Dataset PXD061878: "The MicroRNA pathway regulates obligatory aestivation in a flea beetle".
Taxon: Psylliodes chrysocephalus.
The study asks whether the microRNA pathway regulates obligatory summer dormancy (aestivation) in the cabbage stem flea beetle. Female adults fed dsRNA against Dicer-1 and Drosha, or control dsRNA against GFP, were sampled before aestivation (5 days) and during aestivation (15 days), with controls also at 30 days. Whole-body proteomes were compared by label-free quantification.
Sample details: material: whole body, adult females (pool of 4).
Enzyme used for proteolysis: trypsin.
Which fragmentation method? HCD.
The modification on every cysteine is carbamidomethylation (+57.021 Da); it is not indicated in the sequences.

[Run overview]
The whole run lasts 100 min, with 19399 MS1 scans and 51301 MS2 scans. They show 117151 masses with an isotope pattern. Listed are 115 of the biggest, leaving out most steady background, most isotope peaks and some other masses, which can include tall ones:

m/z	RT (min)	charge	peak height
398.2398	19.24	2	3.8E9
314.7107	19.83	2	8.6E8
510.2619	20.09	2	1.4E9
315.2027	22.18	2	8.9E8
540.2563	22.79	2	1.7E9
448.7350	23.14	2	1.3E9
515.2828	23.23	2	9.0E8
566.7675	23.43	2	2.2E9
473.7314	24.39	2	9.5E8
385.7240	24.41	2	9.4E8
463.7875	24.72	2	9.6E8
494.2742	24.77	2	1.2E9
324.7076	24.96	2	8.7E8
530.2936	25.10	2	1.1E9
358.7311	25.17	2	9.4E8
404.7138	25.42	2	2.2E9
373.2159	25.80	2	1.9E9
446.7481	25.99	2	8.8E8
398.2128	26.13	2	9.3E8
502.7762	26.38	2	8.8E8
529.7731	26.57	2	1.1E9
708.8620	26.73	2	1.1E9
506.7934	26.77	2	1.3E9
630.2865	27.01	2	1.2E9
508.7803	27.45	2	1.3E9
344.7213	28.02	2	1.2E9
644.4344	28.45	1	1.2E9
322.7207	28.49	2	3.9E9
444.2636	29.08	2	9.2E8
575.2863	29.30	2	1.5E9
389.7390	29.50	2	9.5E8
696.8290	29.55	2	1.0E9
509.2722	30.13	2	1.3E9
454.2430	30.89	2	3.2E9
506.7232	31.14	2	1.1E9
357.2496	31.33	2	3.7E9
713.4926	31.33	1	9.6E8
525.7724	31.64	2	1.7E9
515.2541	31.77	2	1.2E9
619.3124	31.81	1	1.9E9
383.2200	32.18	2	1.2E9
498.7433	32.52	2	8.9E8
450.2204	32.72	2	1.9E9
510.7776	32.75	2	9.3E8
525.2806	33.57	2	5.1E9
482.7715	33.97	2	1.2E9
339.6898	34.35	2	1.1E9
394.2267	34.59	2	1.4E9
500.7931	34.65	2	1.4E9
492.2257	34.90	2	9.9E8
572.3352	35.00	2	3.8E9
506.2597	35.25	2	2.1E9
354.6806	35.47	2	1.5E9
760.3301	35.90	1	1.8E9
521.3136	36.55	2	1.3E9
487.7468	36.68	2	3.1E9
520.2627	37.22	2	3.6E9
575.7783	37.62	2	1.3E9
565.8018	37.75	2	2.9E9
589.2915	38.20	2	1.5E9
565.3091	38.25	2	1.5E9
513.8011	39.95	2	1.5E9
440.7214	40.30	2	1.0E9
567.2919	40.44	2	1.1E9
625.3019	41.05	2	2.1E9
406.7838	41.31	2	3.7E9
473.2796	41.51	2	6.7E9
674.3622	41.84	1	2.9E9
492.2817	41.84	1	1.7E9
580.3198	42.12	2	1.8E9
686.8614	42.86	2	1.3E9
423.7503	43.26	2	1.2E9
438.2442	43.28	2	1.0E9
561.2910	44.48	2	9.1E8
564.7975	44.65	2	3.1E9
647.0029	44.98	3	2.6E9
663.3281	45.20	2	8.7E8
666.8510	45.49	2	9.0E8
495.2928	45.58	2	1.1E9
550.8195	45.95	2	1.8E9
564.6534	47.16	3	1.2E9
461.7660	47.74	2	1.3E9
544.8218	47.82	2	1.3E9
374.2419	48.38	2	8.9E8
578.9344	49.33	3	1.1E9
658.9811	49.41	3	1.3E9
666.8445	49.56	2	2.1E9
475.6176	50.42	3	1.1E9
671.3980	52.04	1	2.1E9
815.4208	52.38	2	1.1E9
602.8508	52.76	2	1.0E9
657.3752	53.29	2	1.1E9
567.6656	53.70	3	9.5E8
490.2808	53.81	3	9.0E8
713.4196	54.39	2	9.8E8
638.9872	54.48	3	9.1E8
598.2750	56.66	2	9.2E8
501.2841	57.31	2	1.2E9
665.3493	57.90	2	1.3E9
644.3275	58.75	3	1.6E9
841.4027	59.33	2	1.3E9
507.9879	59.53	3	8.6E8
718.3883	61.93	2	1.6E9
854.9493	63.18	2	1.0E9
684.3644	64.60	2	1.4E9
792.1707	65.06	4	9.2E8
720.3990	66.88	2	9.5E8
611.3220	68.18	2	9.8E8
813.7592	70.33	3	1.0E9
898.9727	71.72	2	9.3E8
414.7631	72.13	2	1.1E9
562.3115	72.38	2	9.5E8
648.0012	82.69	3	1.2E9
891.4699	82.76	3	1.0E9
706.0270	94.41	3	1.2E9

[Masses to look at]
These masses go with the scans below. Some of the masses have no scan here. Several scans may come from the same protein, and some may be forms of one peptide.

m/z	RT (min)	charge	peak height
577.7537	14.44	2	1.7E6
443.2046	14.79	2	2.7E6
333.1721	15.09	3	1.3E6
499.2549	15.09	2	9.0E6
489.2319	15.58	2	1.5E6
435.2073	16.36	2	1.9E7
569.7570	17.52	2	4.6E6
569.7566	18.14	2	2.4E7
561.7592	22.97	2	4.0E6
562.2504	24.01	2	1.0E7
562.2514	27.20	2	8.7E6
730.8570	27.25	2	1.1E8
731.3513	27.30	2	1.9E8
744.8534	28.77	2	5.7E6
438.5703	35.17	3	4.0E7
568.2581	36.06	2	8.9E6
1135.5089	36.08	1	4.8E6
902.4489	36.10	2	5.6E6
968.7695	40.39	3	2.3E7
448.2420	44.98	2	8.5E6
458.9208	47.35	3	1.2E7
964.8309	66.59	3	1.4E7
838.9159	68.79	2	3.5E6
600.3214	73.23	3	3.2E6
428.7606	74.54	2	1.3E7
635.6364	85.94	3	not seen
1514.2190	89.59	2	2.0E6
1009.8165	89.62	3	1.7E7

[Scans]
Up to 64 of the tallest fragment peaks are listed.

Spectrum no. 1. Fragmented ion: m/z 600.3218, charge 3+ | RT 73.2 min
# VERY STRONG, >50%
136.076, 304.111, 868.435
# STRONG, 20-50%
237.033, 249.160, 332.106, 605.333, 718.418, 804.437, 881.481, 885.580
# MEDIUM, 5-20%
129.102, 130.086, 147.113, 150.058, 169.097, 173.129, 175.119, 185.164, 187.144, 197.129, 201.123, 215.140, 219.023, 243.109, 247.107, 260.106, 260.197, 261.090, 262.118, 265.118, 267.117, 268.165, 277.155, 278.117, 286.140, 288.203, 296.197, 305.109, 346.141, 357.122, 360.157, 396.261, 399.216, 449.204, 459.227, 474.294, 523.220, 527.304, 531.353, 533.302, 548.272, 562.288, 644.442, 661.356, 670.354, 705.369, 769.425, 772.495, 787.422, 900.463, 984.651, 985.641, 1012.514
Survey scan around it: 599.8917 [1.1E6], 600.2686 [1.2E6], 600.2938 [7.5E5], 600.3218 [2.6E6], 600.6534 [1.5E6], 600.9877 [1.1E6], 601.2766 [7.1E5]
Fragment annotation: y1-H2O = 129.10, y1-NH3 = 130.09, Y immonium = 136.08, y1 = 147.11, y2 = 260.20, a2 = 265.12, int. PAV = 268.17, int. MDV = 346.14, int. IMD = 360.16, int. VKPA = 396.26, int. IMDV = 459.23, y4 = 474.29, int. YIMD = 523.22, y5 = 605.33, b6-H2O = 670.35, y6 = 718.42, b7-H2O = 769.43, y7 = 881.48, b8-H2O = 900.46, y8 = 1012.51
Suggested sequence: EYVKPAVMYIMDVLK
Estimated probability: 0.99
Probably mixed in: ITVLQLSALLK/2 at m/z 599.89, with b2 = 215.14, y5 = 531.35, y7 = 772.50, y8 = 885.58, y9 = 984.65

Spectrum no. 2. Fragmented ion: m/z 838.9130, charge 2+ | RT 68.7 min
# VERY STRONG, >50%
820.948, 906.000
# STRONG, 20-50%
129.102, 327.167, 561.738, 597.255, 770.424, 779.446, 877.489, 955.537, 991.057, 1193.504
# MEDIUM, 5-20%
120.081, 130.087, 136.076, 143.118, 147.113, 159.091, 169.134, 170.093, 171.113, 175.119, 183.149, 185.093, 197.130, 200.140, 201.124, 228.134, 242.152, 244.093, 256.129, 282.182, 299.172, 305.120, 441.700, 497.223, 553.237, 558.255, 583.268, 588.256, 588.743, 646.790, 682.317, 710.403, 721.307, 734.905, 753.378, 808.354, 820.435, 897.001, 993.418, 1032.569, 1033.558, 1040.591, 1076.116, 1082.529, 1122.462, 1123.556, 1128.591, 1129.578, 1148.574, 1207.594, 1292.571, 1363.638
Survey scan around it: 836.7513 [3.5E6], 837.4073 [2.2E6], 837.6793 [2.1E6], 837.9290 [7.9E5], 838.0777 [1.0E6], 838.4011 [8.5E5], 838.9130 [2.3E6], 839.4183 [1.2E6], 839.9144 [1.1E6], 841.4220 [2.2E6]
Fragment annotation: -
Suggested sequence: none found

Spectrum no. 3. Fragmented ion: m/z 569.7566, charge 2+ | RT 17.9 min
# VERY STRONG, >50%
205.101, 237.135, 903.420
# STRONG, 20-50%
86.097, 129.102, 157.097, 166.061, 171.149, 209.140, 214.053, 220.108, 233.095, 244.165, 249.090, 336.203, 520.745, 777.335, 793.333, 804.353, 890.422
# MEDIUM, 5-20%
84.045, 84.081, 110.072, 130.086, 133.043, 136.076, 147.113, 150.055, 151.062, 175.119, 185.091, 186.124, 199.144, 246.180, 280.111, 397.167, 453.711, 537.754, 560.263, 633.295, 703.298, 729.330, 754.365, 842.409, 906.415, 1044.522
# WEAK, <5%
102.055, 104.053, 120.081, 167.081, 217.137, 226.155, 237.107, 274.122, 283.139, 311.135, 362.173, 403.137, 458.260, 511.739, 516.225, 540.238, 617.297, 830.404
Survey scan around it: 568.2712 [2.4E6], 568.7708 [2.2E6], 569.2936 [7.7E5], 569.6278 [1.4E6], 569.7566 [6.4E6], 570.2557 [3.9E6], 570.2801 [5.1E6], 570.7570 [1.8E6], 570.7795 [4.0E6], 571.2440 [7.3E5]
Fragment annotation: Q-NH3 immonium = 84.05, K-NH3 immonium = 84.08, L/I immonium = 86.10, M immonium = 104.05, y1-H2O = 129.10, y1-NH3 = 130.09, C(cam) immonium = 133.04, y1 = 147.11, a2 = 205.10, y2-H2O = 226.16, b2 = 233.10, y2 = 244.17, y6²⁺ = 397.17, int. CQN = 403.14, y7²⁺ = 453.71, int. ICQN = 516.23, prec-CH4SO²⁺ = 537.75, y5 = 633.30, y6-CH4SO = 729.33, y6 = 793.33, y7 = 906.42
Suggested sequence: TMICQNM(ox)PK
Estimated probability: 0.99
Probably mixed in: VHVTYSYDR/2 at m/z 570.28, with y1 = 175.12, b2 = 237.14, b3 = 336.20, y4 = 540.24, y5 = 703.30, y6 = 804.35, y7 = 903.42

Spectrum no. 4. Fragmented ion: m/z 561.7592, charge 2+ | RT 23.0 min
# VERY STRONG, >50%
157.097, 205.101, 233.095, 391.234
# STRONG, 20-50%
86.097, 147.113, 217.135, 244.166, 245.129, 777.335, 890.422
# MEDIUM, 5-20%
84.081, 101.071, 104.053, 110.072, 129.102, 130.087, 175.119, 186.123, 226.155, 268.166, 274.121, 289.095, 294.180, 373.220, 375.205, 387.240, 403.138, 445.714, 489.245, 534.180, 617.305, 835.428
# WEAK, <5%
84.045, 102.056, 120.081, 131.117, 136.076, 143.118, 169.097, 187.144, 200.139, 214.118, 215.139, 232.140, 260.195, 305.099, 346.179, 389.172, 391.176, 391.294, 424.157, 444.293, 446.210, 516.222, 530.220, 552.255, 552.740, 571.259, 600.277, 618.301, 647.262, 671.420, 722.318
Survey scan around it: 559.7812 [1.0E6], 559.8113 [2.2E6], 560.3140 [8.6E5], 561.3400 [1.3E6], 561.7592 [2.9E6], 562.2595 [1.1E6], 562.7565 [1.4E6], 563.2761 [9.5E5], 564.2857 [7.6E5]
Relative to scan 3, the neutral mass is about 15.99 Da lighter. Recurring here: scan 3's b2, y1 and y2. Moved by the same mass, divided by the ion's charge: scan 3's y5 to 617.31, y6 to 777.34, y6²⁺ to 389.17, y7 to 890.42, y7²⁺ to 445.71.
Fragment annotation: Q-NH3 immonium = 84.05, K-NH3 immonium = 84.08, L/I immonium = 86.10, Q immonium = 101.07, M immonium = 104.05, y1-H2O = 129.10, y1-NH3 = 130.09, y1 = 147.11, a2 = 205.10, y2-H2O = 226.16, b2 = 233.10, y2 = 244.17, y4²⁺ = 245.13, int. IC = 274.12, int. CQ = 289.10, b3 = 346.18, y3 = 375.21, y6²⁺ = 389.17, int. CQN = 403.14, y7²⁺ = 445.71, y4 = 489.25, int. ICQN = 516.22, int. CQNM = 534.18, y5-NH3 = 600.28, y5 = 617.31, y6 = 777.34, y7 = 890.42
Suggested sequence: TMICQNMPK
Estimated probability: 0.99

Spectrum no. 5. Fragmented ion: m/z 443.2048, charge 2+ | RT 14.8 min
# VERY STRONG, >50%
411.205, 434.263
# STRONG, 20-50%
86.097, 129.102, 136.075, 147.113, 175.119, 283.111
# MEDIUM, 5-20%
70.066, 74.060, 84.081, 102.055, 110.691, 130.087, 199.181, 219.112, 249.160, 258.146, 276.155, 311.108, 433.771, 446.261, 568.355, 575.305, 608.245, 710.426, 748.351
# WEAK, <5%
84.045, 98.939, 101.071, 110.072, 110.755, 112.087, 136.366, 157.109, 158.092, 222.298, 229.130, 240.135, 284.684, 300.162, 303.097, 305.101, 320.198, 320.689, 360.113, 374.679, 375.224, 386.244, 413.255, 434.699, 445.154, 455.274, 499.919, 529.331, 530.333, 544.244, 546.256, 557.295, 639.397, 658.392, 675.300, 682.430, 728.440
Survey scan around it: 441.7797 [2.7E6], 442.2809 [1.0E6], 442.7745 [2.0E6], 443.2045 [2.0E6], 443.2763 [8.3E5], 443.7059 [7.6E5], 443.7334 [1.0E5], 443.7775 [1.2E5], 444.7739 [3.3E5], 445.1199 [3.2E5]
Fragment annotation: E-H2O immonium = 84.05, K-NH3 immonium = 84.08, E immonium = 102.06, y1-H2O = 129.10, y1-NH3 = 130.09, Y immonium = 136.08, y1 = 147.11, y2-H2O = 258.15, y2 = 276.16, a2 = 283.11, b2 = 311.11, y3 = 375.22, prec-CH4SO²⁺ = 411.21, y4 = 446.26, b5-CH4SO = 546.26, y5-H2O = 557.30, y5 = 575.31, b6-CH4SO = 675.30
Suggested sequence: M(ox)YEAVEK
Estimated probability: 0.99

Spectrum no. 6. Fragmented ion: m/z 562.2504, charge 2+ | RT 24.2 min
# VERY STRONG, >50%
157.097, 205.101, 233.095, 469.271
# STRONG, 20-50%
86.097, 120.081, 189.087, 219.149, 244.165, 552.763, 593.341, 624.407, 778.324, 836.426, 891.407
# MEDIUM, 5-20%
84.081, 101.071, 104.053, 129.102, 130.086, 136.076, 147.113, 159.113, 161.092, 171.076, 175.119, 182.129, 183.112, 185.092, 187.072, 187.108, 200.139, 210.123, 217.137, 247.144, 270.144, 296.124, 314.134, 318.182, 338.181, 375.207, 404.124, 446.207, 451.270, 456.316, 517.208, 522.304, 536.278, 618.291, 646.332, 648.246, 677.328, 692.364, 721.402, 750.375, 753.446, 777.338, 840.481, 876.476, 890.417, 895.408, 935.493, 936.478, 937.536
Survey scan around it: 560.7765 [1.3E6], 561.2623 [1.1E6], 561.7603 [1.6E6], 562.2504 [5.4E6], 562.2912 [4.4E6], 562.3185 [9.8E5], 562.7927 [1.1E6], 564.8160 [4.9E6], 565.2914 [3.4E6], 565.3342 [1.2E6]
Against scan 4, this peptide measures about 0.98 Da heavier. The peaks in common include that scan's b2, y1, y2 and y3. Moved by the same mass, divided by the ion's charge: scan 4's y5 to 618.29, y6 to 778.32, y7 to 891.41, y7²⁺ to 446.21.
Fragment annotation: K-NH3 immonium = 84.08, L/I immonium = 86.10, Q immonium = 101.07, M immonium = 104.05, y1-H2O = 129.10, y1-NH3 = 130.09, y1 = 147.11, a2 = 205.10, b2 = 233.10, y2 = 244.17, a3 = 318.18, y3 = 375.21, int. CQN(deam) = 404.12, y7²⁺ = 446.21, int. ICQN(deam) = 517.21, y5 = 618.29, y6 = 778.32, y7 = 891.41
Suggested sequence: TMICQN(deam)MPK
Estimated probability: 0.60
Also possible: TMICQ(deam)NMPK, 0.40
Same sequence; the site is what is uncertain.

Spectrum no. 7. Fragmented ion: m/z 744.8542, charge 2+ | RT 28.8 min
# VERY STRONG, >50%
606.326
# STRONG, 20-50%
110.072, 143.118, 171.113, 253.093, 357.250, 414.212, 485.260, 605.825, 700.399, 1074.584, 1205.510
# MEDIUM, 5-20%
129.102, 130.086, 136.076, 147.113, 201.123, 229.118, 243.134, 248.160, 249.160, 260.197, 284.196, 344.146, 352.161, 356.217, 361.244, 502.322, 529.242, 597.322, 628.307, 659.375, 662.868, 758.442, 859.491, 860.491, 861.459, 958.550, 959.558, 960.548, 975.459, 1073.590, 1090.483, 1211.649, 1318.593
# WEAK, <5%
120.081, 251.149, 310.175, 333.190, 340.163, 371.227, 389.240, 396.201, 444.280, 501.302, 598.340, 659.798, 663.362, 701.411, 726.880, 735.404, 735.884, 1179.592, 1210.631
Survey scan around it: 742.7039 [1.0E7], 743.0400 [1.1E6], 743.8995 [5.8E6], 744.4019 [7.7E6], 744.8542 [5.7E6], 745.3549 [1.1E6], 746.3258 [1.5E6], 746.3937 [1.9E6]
Fragment annotation: y1-H2O = 129.10, y1-NH3 = 130.09, a2 = 143.12, y1 = 147.11, b2 = 171.11, y2 = 248.16, b3 = 284.20, int. PNQ = 340.16, int. LDD = 344.15, y3 = 361.24, y11²⁺ = 659.80, y6 = 700.40, y8 = 975.46, y9 = 1090.48, y10 = 1205.51, y11 = 1318.59
Suggested sequence: AVLDDS(fo)CPNQLTK
Estimated probability: 0.45
Also possible: AVLDDS(fo)CPNQITK, 0.45
These differ only by I and L, which have the same mass.

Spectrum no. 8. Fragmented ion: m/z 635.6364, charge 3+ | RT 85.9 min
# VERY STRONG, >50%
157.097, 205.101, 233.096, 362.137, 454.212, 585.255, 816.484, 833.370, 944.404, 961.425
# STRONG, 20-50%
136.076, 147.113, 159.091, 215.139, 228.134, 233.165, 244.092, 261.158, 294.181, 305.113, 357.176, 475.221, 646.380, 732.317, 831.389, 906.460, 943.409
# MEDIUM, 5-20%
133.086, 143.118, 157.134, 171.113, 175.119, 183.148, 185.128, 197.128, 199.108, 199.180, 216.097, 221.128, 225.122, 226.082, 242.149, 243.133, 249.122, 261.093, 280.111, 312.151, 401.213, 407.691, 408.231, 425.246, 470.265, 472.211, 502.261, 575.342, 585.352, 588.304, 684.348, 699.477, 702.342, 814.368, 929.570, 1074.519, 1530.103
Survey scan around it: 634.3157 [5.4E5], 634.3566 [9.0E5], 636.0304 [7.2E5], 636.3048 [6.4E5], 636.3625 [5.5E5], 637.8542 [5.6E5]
Fragment annotation: y1 = 147.11, a2 = 205.10, int. EI-CO = 215.14, int. NE-CO = 216.10, int. TF-CO = 221.13, int. EI-H2O = 225.12, int. NE-H2O = 226.08, int. LN = 228.13, b2 = 233.10, int. LQ = 242.15, int. EI = 243.13, int. NE = 244.09, int. TF = 249.12, y2 = 294.18, int. LNE = 357.18, b3 = 362.14, y3 = 454.21, y7-H2O²⁺ = 472.21, b4 = 475.22, y4 = 585.26, b5 = 588.30, b6 = 702.34, y5 = 732.32, b7-NH3 = 814.37, b7 = 831.39, y6 = 833.37, y7-H2O = 943.41, y7-NH3 = 944.40, y7 = 961.43, y8 = 1074.52
Suggested sequence: TMEILNELQTFMCFK
Estimated probability: 0.99

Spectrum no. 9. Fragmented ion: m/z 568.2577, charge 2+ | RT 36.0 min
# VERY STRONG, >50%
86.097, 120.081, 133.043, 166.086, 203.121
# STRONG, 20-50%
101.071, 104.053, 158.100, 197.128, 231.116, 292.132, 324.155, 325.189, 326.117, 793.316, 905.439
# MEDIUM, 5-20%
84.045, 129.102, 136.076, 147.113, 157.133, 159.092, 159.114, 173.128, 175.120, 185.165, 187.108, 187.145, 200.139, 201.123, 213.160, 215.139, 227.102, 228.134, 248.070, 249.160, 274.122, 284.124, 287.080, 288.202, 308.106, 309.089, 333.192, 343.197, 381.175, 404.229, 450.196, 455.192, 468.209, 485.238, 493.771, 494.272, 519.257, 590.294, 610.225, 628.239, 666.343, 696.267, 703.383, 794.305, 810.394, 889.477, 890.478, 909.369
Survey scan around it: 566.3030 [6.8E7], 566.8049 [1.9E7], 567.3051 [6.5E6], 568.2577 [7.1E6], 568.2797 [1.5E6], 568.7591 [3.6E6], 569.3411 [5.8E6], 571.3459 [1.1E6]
Fragment annotation: E-H2O immonium = 84.05, L/I immonium = 86.10, Q immonium = 101.07, F immonium = 120.08, C(cam) immonium = 133.04, y1 = 166.09, a2 = 187.15, b2-H2O = 197.13, b2 = 215.14, int. PEG = 284.12, y2-H2O = 308.11, int. PPE = 324.16, b3-H2O = 325.19, y2 = 326.12, b3 = 343.20, int. PPEG = 381.18, int. PPEGS = 468.21, int. PPEGSC = 628.24, b6 = 666.34, y6 = 696.27, y7 = 793.32, b8 = 810.39
Suggested sequence: LTQPPEGSCF
Estimated probability: 0.99

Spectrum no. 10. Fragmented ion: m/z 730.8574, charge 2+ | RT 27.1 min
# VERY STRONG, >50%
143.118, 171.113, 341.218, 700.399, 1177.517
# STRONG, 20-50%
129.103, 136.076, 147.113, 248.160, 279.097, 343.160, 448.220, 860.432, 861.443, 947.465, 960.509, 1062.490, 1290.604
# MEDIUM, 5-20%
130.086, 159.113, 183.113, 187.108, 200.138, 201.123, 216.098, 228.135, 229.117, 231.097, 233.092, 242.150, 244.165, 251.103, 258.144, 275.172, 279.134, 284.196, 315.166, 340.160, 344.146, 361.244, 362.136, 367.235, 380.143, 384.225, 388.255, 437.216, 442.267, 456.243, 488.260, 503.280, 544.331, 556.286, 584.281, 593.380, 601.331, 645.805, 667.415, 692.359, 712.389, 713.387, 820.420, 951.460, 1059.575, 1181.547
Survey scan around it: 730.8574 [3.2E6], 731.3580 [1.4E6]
Fragment annotation: y1-H2O = 129.10, y1-NH3 = 130.09, a2 = 143.12, y1 = 147.11, b2 = 171.11, y2 = 248.16, b3 = 284.20, int. PNQ = 340.16, int. LDD = 344.15, y3 = 361.24, y11²⁺ = 645.81, y6 = 700.40, y7 = 860.43, y7 13C = 861.44, y8 = 947.47, y9 = 1062.49, y10 = 1177.52, y11 = 1290.60
Suggested sequence: AVLDDSCPNQLTK
Estimated probability: 0.50
Also possible: AVLDDSCPNQITK, 0.50
These differ only by I and L, which have the same mass.

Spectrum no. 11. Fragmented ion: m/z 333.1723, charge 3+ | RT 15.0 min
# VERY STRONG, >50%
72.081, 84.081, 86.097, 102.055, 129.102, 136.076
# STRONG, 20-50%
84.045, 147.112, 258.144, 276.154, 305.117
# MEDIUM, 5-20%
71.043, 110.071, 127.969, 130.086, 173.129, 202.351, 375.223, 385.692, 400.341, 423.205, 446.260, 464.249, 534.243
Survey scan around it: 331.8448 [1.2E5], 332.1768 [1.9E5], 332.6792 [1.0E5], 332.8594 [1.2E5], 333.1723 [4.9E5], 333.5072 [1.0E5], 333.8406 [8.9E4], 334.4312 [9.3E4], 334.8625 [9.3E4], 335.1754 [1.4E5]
Against scan 5, this peptide measures about 112.10 Da heavier. The peaks in common include scan 5's y1, y2, y3 and y4. Moved by the same mass: that scan's b2 to 423.21 (b3 here).
Fragment annotation: V immonium = 72.08, E-H2O immonium = 84.05, K-NH3 immonium = 84.08, E immonium = 102.06, y1-H2O = 129.10, y1-NH3 = 130.09, Y immonium = 136.08, y1 = 147.11, y2-H2O = 258.14, y2 = 276.15, y3 = 375.22, b3 = 423.21, y4 = 446.26, b4-H2O = 534.24
Suggested sequence: KMYEAVEK
Estimated probability: 0.95

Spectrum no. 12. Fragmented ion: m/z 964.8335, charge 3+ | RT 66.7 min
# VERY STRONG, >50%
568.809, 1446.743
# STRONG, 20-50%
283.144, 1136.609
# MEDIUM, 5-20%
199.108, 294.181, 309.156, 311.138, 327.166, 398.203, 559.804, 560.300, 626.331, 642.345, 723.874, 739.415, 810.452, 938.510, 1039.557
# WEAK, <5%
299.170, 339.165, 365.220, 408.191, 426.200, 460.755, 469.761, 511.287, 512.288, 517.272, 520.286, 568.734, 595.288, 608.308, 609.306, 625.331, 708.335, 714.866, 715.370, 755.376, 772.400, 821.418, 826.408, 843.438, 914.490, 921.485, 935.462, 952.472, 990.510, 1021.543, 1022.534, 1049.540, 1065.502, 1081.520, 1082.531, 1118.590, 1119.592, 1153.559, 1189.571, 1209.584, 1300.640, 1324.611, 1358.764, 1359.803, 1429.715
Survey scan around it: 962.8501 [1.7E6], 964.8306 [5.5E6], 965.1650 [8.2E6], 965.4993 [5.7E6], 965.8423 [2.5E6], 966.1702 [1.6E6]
Fragment annotation: -
Suggested sequence: no peptide assigned

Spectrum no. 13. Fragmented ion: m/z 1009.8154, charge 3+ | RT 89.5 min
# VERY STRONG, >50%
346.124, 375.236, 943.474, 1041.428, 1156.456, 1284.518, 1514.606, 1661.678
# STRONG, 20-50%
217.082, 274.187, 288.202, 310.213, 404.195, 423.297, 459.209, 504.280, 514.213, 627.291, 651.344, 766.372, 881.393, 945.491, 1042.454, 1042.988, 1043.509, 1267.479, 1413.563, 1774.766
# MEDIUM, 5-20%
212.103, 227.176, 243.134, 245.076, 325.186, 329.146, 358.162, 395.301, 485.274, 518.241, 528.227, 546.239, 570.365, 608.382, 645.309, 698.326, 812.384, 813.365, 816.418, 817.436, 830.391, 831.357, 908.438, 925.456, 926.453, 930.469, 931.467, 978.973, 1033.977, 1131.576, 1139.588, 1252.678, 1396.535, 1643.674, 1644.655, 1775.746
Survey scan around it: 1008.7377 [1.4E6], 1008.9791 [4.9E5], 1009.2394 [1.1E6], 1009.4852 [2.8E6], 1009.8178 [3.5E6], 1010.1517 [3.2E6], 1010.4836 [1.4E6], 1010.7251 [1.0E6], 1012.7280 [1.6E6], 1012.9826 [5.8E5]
Fragment annotation: b2 = 217.08, int. LL = 227.18, int. EL = 243.13, int. DE = 245.08, y2 = 274.19, int. LPV = 310.21, int. NLP = 325.19, b3 = 346.12, int. DEL = 358.16, y3 = 375.24, int. LPVL = 423.30, b4 = 459.21, y4 = 504.28, b5-H2O = 528.23, b5 = 546.24, int. PVLLF = 570.37, b6-H2O = 627.29, b6 = 645.31, y5 = 651.34, y6 = 766.37, b8-H2O = 812.38, b8-NH3 = 813.37, b8 = 830.39, y7 = 881.39, b9-H2O = 925.46, b9-NH3 = 926.45, b9 = 943.47, y17-NH3²⁺ = 1033.98, y8 = 1041.43, b11 = 1139.59, y9 = 1156.46, b12 = 1252.68, y10-NH3 = 1267.48, y10 = 1284.52, y11-NH3 = 1396.54, y11 = 1413.56, y12 = 1514.61, y13-H2O = 1643.67, y13-NH3 = 1644.66, y13 = 1661.68, y14 = 1774.77
Suggested sequence: TDELSVANLPVLLFTEQDCDDFETVR via the M+1 peak
Estimated probability: 0.99

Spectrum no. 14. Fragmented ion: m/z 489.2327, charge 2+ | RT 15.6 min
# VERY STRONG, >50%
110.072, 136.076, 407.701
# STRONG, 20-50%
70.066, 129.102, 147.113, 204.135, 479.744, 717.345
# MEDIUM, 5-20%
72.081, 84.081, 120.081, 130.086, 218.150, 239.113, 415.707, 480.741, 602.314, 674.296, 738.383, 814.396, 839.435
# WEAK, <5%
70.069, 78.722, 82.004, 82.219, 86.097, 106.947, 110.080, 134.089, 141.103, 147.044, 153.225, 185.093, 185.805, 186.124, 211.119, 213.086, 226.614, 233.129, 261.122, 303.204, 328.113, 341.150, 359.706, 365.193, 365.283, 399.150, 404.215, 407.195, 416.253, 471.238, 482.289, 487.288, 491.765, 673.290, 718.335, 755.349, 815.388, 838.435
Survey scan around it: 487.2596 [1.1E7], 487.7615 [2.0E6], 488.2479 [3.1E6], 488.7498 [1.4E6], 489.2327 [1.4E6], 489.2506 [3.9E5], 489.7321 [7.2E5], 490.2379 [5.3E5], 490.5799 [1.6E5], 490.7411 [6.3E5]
Fragment annotation: P immonium = 70.07, K-NH3 immonium = 84.08, y1-H2O = 129.10, y1-NH3 = 130.09, Y immonium = 136.08, y1 = 147.11, int. PD-CO = 185.09, int. PD = 213.09, y2 = 218.15, a2 = 233.13, b2 = 261.12, int. PDD = 328.11, int. PDDA = 399.15, y8²⁺ = 407.70, y4 = 416.25, y5 = 487.29, y6 = 602.31, y7 = 717.35, y8 = 814.40
Suggested sequence: YPDDAPTAK
Estimated probability: 0.99

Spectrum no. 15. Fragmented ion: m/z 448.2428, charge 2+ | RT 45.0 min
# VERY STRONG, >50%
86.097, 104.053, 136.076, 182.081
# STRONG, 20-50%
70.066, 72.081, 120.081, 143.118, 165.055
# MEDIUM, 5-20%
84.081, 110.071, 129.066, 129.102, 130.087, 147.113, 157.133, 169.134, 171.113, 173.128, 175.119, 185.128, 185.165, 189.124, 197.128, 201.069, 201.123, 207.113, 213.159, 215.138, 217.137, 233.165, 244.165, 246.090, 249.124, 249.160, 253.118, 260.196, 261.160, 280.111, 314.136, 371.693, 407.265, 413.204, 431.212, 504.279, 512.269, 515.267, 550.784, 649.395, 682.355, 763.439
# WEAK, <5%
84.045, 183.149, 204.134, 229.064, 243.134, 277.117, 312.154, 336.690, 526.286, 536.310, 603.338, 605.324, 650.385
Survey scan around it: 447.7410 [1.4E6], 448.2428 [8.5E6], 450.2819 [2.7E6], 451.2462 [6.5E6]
Fragment annotation: E-H2O immonium = 84.05, K-NH3 immonium = 84.08, L/I immonium = 86.10, M immonium = 104.05, F immonium = 120.08, y1-H2O = 129.10, y1-NH3 = 130.09, y1 = 147.11, b2-NH3 = 229.06, b2 = 246.09, y2 = 260.20, y3 = 407.27, y4 = 536.31, y5 = 649.40, y6 = 763.44
Suggested sequence: MNLEFLK via the M+1 peak
Estimated probability: 0.95

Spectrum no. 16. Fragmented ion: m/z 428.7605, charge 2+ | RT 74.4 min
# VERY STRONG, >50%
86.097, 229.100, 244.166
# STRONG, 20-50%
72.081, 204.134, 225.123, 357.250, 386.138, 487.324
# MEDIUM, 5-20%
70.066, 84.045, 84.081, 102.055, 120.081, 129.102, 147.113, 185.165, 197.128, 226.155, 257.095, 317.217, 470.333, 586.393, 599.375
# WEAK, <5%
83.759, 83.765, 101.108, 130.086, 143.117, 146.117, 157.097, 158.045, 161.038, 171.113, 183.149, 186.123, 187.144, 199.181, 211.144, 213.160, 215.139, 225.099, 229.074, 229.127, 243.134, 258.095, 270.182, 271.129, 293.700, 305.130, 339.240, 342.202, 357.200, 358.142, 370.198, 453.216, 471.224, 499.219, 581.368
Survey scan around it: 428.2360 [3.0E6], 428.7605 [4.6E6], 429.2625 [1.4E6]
Fragment annotation: P immonium = 70.07, E-H2O immonium = 84.05, K-NH3 immonium = 84.08, L/I immonium = 86.10, K immonium = 101.11, E immonium = 102.06, y1-H2O = 129.10, y1-NH3 = 130.09, a2 = 143.12, y1 = 147.11, b2 = 171.11, y2-H2O = 226.16, y2 = 244.17, y5-H2O²⁺ = 270.18, y3-H2O = 339.24, y3 = 357.25, y4 = 470.33
Suggested sequence: LGESLIPK
Estimated probability: 0.25
Also possible: EVISALPK, 0.15; something unlisted, 0.60
Different peptides fit this precursor.

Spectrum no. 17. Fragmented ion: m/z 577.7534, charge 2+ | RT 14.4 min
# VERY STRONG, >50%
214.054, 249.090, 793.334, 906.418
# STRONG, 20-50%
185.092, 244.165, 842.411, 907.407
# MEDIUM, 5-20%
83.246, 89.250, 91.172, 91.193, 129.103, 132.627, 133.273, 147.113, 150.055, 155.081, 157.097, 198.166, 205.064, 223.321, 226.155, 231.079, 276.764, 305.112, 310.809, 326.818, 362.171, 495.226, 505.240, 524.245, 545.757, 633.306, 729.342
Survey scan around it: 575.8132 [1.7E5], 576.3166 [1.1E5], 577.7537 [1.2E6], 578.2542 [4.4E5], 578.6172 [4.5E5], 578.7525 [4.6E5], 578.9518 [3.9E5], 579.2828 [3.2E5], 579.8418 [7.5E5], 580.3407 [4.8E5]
Compared with scan 3, the neutral mass is about 15.99 Da heavier. Shared peaks include scan 3's y1, y2, y5, y6 and y7. Moved by the same mass: scan 3's b2 to 249.09.
Fragment annotation: y1-H2O = 129.10, y1 = 147.11, b2-CH4SO = 185.09, y2-H2O = 226.16, b2-H2O = 231.08, y2 = 244.17, b2 = 249.09, b3 = 362.17, y4 = 505.24, prec-CH4SO²⁺ = 545.76, y5 = 633.31, y6 = 793.33, y7 = 906.42
Suggested sequence: TM(ox)ICQNM(ox)PK
Estimated probability: 0.99

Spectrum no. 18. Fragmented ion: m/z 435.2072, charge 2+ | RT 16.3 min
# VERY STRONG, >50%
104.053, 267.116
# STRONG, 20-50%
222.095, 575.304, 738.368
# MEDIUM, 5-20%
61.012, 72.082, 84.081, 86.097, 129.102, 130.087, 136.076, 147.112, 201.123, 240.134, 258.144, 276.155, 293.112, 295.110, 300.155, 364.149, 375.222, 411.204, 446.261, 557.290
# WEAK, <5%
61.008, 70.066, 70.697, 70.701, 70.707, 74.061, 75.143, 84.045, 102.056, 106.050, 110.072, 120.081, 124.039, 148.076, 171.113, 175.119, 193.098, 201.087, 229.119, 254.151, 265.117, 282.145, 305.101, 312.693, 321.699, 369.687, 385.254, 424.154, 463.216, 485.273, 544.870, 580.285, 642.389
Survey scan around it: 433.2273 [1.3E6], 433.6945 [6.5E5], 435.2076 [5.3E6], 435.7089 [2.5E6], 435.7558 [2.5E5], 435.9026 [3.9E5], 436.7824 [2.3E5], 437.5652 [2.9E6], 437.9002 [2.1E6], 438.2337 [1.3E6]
Relative to scan 5, the neutral mass is about 16.00 Da lighter. Shared peaks include that scan's y1, y2, y3, y4 and y5. Shifted by that mass: scan 5's b2 to 295.11.
Fragment annotation: V immonium = 72.08, E-H2O immonium = 84.05, K-NH3 immonium = 84.08, E immonium = 102.06, M immonium = 104.05, y1-H2O = 129.10, y1-NH3 = 130.09, Y immonium = 136.08, y1 = 147.11, int. AV = 171.11, int. EA = 201.09, int. VE-CO = 201.12, int. VE = 229.12, y2-H2O = 258.14, int. YE-CO = 265.12, a2 = 267.12, y2 = 276.16, int. EAV-H2O = 282.15, int. YE = 293.11, b2 = 295.11, int. EAV = 300.16, int. YEA = 364.15, y6²⁺ = 369.69, y3 = 375.22, b3 = 424.15, y4 = 446.26, int. YEAV = 463.22, y5-H2O = 557.29, y5 = 575.30, y6 = 738.37
Suggested sequence: MYEAVEK
Estimated probability: 0.99

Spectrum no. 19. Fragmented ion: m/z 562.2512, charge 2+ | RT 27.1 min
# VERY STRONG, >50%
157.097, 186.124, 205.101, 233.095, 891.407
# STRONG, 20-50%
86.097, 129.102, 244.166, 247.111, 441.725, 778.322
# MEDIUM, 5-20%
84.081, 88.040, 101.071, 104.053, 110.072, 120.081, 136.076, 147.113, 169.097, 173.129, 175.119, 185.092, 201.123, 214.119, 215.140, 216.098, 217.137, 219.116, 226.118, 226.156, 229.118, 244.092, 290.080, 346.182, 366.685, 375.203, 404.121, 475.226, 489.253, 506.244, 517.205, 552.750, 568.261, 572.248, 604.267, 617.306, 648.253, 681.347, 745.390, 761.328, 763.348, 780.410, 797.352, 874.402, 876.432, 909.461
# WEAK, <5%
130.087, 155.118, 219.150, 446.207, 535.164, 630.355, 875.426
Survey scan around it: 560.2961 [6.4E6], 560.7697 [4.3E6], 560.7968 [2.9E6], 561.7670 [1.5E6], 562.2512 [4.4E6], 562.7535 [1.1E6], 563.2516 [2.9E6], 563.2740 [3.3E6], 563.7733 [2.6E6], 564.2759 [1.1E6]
Against scan 4, the neutral mass is about 0.98 Da heavier. The peaks in common include scan 4's b2, b3, y1, y2, y3 and y4. Moved by the same mass, divided by the ion's charge: that scan's y6 to 778.32, y7 to 891.41, y7²⁺ to 446.21.
Fragment annotation: K-NH3 immonium = 84.08, L/I immonium = 86.10, M immonium = 104.05, y1-H2O = 129.10, y1-NH3 = 130.09, y1 = 147.11, a2 = 205.10, y2-H2O = 226.16, b2 = 233.10, y2 = 244.17, b3 = 346.18, y3 = 375.20, int. CQ(deam)N = 404.12, y7²⁺ = 446.21, y4 = 489.25, int. ICQ(deam)N = 517.21, int. CQ(deam)NM = 535.16, y6 = 778.32, y7 = 891.41
Suggested sequence: TMICQ(deam)NMPK
Estimated probability: 0.80
Also possible: TMICQN(deam)MPK, 0.20
Same sequence; the site is what is uncertain.

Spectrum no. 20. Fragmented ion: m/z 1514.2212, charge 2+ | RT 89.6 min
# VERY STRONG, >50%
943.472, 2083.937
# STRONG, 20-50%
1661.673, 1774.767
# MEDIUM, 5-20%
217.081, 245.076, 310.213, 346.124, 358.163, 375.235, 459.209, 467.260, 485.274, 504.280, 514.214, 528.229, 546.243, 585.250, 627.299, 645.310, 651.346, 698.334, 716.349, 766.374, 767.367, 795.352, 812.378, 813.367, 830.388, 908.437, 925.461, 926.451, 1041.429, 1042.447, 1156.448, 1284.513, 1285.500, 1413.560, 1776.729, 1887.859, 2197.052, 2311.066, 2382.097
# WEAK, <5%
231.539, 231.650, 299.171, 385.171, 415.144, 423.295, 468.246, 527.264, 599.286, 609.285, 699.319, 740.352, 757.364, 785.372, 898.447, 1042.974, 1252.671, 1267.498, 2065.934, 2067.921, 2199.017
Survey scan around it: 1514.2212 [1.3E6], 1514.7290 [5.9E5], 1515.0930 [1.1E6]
Fragment annotation: b2 = 217.08, int. DE = 245.08, int. ANL = 299.17, int. LPV = 310.21, b3 = 346.12, int. DEL = 358.16, y3 = 375.24, int. LPVL = 423.30, b4 = 459.21, y4 = 504.28, b5-H2O = 528.23, b5 = 546.24, b6-H2O = 627.30, b6 = 645.31, y5 = 651.35, b7-H2O = 698.33, b7 = 716.35, y6 = 766.37, b8-H2O = 812.38, b8-NH3 = 813.37, b8 = 830.39, b9-H2O = 925.46, b9-NH3 = 926.45, b9 = 943.47, y8 = 1041.43, y9 = 1156.45, b12 = 1252.67, y10-NH3 = 1267.50, y10 = 1284.51, y11 = 1413.56, y13 = 1661.67, y14 = 1774.77, y15 = 1887.86, y17-H2O = 2065.93, y17 = 2083.94, y18 = 2197.05, y19 = 2311.07, y20 = 2382.10
Suggested sequence: TDELSVANLPVLLFTEQDCDDFETVR via the M+1 peak
Estimated probability: 0.99

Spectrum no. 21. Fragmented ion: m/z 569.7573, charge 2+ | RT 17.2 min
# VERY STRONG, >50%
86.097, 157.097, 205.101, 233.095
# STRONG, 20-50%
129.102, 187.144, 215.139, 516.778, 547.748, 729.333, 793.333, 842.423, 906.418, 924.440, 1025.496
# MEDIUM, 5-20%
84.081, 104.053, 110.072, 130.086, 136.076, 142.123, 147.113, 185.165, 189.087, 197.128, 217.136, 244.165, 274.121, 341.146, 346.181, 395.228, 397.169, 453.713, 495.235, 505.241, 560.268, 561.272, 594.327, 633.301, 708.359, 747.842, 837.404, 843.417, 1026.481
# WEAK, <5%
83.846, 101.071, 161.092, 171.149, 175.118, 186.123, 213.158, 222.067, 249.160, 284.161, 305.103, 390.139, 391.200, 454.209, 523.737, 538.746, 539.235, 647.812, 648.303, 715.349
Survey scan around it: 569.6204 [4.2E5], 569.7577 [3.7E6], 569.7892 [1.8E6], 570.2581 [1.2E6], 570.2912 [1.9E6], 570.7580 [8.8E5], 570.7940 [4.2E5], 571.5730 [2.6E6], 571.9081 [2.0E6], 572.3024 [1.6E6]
Same precursor as scan 3. Recurring here: that scan's b2, y1, y2, y5, y6, y6²⁺, y7 and y7²⁺.
Fragment annotation: K-NH3 immonium = 84.08, L/I immonium = 86.10, Q immonium = 101.07, M immonium = 104.05, y1-H2O = 129.10, y1-NH3 = 130.09, y1 = 147.11, a2 = 205.10, b2 = 233.10, y2 = 244.17, int. IC = 274.12, b3 = 346.18, y3 = 391.20, y6²⁺ = 397.17, y7²⁺ = 453.71, y4 = 505.24, y5 = 633.30, y6-CH4SO = 729.33, y6 = 793.33, y7-CH4SO = 842.42, y7 = 906.42
Suggested sequence: TMICQNM(ox)PK
Estimated probability: 0.99
Probably mixed in: ITSENAQTFK/2 at m/z 569.79, with b2 = 215.14, y3 = 395.23, y5 = 594.33, y7 = 837.40, y8 = 924.44, y9 = 1025.50

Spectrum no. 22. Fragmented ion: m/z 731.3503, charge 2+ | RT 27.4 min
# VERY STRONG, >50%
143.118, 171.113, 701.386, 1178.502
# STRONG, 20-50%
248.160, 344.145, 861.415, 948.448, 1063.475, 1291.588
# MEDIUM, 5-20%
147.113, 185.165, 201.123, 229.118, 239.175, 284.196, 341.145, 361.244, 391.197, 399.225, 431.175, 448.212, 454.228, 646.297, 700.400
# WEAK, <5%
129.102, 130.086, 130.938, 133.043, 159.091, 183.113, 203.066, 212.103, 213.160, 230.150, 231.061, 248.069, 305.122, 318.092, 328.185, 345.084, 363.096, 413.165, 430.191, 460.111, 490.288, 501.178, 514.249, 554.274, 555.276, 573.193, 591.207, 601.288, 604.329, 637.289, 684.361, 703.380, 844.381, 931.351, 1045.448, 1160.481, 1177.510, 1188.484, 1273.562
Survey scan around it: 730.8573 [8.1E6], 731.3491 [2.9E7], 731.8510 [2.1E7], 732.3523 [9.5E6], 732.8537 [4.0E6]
Fragment annotation: y1-H2O = 129.10, y1-NH3 = 130.09, C(cam) immonium = 133.04, a2 = 143.12, y1 = 147.11, b2 = 171.11, int. VL-CO = 185.17, int. LD-CO = 201.12, int. DS = 203.07, int. PN = 212.10, int. VL = 213.16, int. LD = 229.12, y2-H2O = 230.15, int. DD = 231.06, int. SC = 248.07, y2 = 248.16, b3 = 284.20, int. DDS = 318.09, int. VLD = 328.19, int. PNQ(deam) = 341.15, int. LDD = 344.15, int. DSC-H2O = 345.08, y3 = 361.24, int. DSC = 363.10, b4 = 399.23, int. LDDS = 431.18, int. PNQ(deam)L = 454.23, y4 = 490.29, int. CPNQ(deam) = 501.18, b5 = 514.25, int. PNQ(deam)LT = 555.28, b6 = 601.29, y5 = 604.33, y11-H2O²⁺ = 637.29, y11²⁺ = 646.30, y6-NH3 = 684.36, y6 = 701.39, y7-NH3 = 844.38, y7 = 861.42, y8 = 948.45, y9 = 1063.48, y10-H2O = 1160.48, y10 = 1178.50, y11-H2O = 1273.56, y11 = 1291.59
Suggested sequence: AVLDDSCPNQ(deam)LTK
Estimated probability: 0.50
Also possible: AVLDDSCPNQ(deam)ITK, 0.50
These differ only by I and L, which have the same mass.

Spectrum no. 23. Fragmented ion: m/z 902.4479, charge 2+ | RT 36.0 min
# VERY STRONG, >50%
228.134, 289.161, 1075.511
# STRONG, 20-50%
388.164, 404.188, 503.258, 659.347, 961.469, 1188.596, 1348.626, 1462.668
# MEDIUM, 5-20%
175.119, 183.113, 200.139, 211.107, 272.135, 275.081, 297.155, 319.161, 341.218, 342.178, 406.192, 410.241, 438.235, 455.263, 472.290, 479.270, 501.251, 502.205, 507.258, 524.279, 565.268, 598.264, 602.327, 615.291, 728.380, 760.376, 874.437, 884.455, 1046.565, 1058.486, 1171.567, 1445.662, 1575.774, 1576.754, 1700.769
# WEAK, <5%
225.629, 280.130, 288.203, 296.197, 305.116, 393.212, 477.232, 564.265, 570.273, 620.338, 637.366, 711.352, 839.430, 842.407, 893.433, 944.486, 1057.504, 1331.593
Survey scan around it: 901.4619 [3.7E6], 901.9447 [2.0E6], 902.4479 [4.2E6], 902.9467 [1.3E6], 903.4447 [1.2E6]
Fragment annotation: y1 = 175.12, a2 = 200.14, b2-NH3 = 211.11, b2 = 228.13, y2-NH3 = 272.14, int. NC = 275.08, y2 = 289.16, b3 = 341.22, int. NIN = 342.18, int. INC = 388.16, y3 = 404.19, b4-NH3 = 438.24, b4 = 455.26, int. INCI = 501.25, int. NINC = 502.21, y4 = 503.26, b5-NH3 = 598.26, y5 = 602.33, b5 = 615.29, y6 = 659.35, b6-NH3 = 711.35, b6 = 728.38, y8 = 874.44, prec-NH3²⁺ = 893.43, y9 = 961.47, y10-H2O = 1057.50, y10-NH3 = 1058.49, y10 = 1075.51, y11-NH3 = 1171.57, y11 = 1188.60, y12-NH3 = 1331.59, y12 = 1348.63, y13 = 1462.67
Suggested sequence: ININCINSNTGVVDNR via the M+1 peak
Estimated probability: 0.99

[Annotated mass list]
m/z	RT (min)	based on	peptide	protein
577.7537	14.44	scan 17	TM(ox)ICQNM(ox)PK	Uncharacterized protein (A0A9P0CHA6)
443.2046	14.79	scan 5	M(ox)YEAVEK	Uncharacterized protein (A0A9P0CHA6)
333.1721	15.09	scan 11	KMYEAVEK	Uncharacterized protein (A0A9P0CHA6)
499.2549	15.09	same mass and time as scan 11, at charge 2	KMYEAVEK	Uncharacterized protein (A0A9P0CHA6)
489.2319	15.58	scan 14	YPDDAPTAK	UBC core domain-containing protein (A0A9P0D8U9)
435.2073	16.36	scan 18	MYEAVEK	Uncharacterized protein (A0A9P0CHA6)
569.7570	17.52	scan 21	TMICQNM(ox)PK	Uncharacterized protein (A0A9P0CHA6)
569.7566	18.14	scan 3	TMICQNM(ox)PK	Uncharacterized protein (A0A9P0CHA6)
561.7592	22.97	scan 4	TMICQNMPK	Uncharacterized protein (A0A9P0CHA6)
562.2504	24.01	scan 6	TMICQN(deam)MPK (site uncertain)	Uncharacterized protein (A0A9P0CHA6)
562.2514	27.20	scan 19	TMICQ(deam)NMPK (site uncertain)	Uncharacterized protein (A0A9P0CHA6)
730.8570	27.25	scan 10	AVLDDSCPNQLTK (I or L uncertain)	Uncharacterized protein (A0A9P0CHA6)
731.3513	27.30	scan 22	AVLDDSCPNQ(deam)LTK (I or L uncertain)	Uncharacterized protein (A0A9P0CHA6)
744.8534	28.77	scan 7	AVLDDS(fo)CPNQLTK (I or L uncertain)	Uncharacterized protein (A0A9P0CHA6)
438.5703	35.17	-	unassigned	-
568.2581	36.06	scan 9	LTQPPEGSCF	UBC core domain-containing protein (A0A9P0D8U9)
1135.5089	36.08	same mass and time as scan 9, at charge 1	LTQPPEGSCF	UBC core domain-containing protein (A0A9P0D8U9)
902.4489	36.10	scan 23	ININCINSNTGVVDNR via the M+1 peak	UBC core domain-containing protein (A0A9P0D8U9)
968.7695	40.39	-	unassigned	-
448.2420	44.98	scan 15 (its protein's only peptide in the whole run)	MNLEFLK via the M+1 peak	Symplekin (A0A9P0D381) (rests on one peptide)
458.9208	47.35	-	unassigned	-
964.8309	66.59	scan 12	unassigned	-
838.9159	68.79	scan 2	unassigned	-
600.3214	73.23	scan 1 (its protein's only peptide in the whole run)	EYVKPAVMYIMDVLK	Uncharacterized protein (A0A9P0CRJ8) (rests on one peptide)
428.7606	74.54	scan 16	LGESLIPK (only a guess)	-
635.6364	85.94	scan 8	TMEILNELQTFMCFK	27 kDa hemolymph protein (A0A9P0DDS2)
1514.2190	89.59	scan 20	TDELSVANLPVLLFTEQDCDDFETVR via the M+1 peak	27 kDa hemolymph protein (A0A9P0DDS2)
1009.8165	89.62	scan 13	TDELSVANLPVLLFTEQDCDDFETVR via the M+1 peak	27 kDa hemolymph protein (A0A9P0DDS2)

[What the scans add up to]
- Scans 3, 4, 5, 6, 7, 10, 11, 17, 18, 19, 21 and 22: 4 peptides of Uncharacterized protein (PSYICH_LOCUS2493, A0A9P0CHA6). These scans cover residues 180-188, 195-207 and 212-219 of its 227 residues.
- Scans 8, 13 and 20: 2 peptides of 27 kDa hemolymph protein (PSYICH_LOCUS15510, A0A9P0DDS2). These scans cover residues 155-169 and 208-233 of its 296 residues.
- Scans 9, 14 and 23: 3 peptides of UBC core domain-containing protein (PSYICH_LOCUS12463, A0A9P0D8U9). These scans cover residues 74-82, 87-102 and 135-144 of its 144 residues.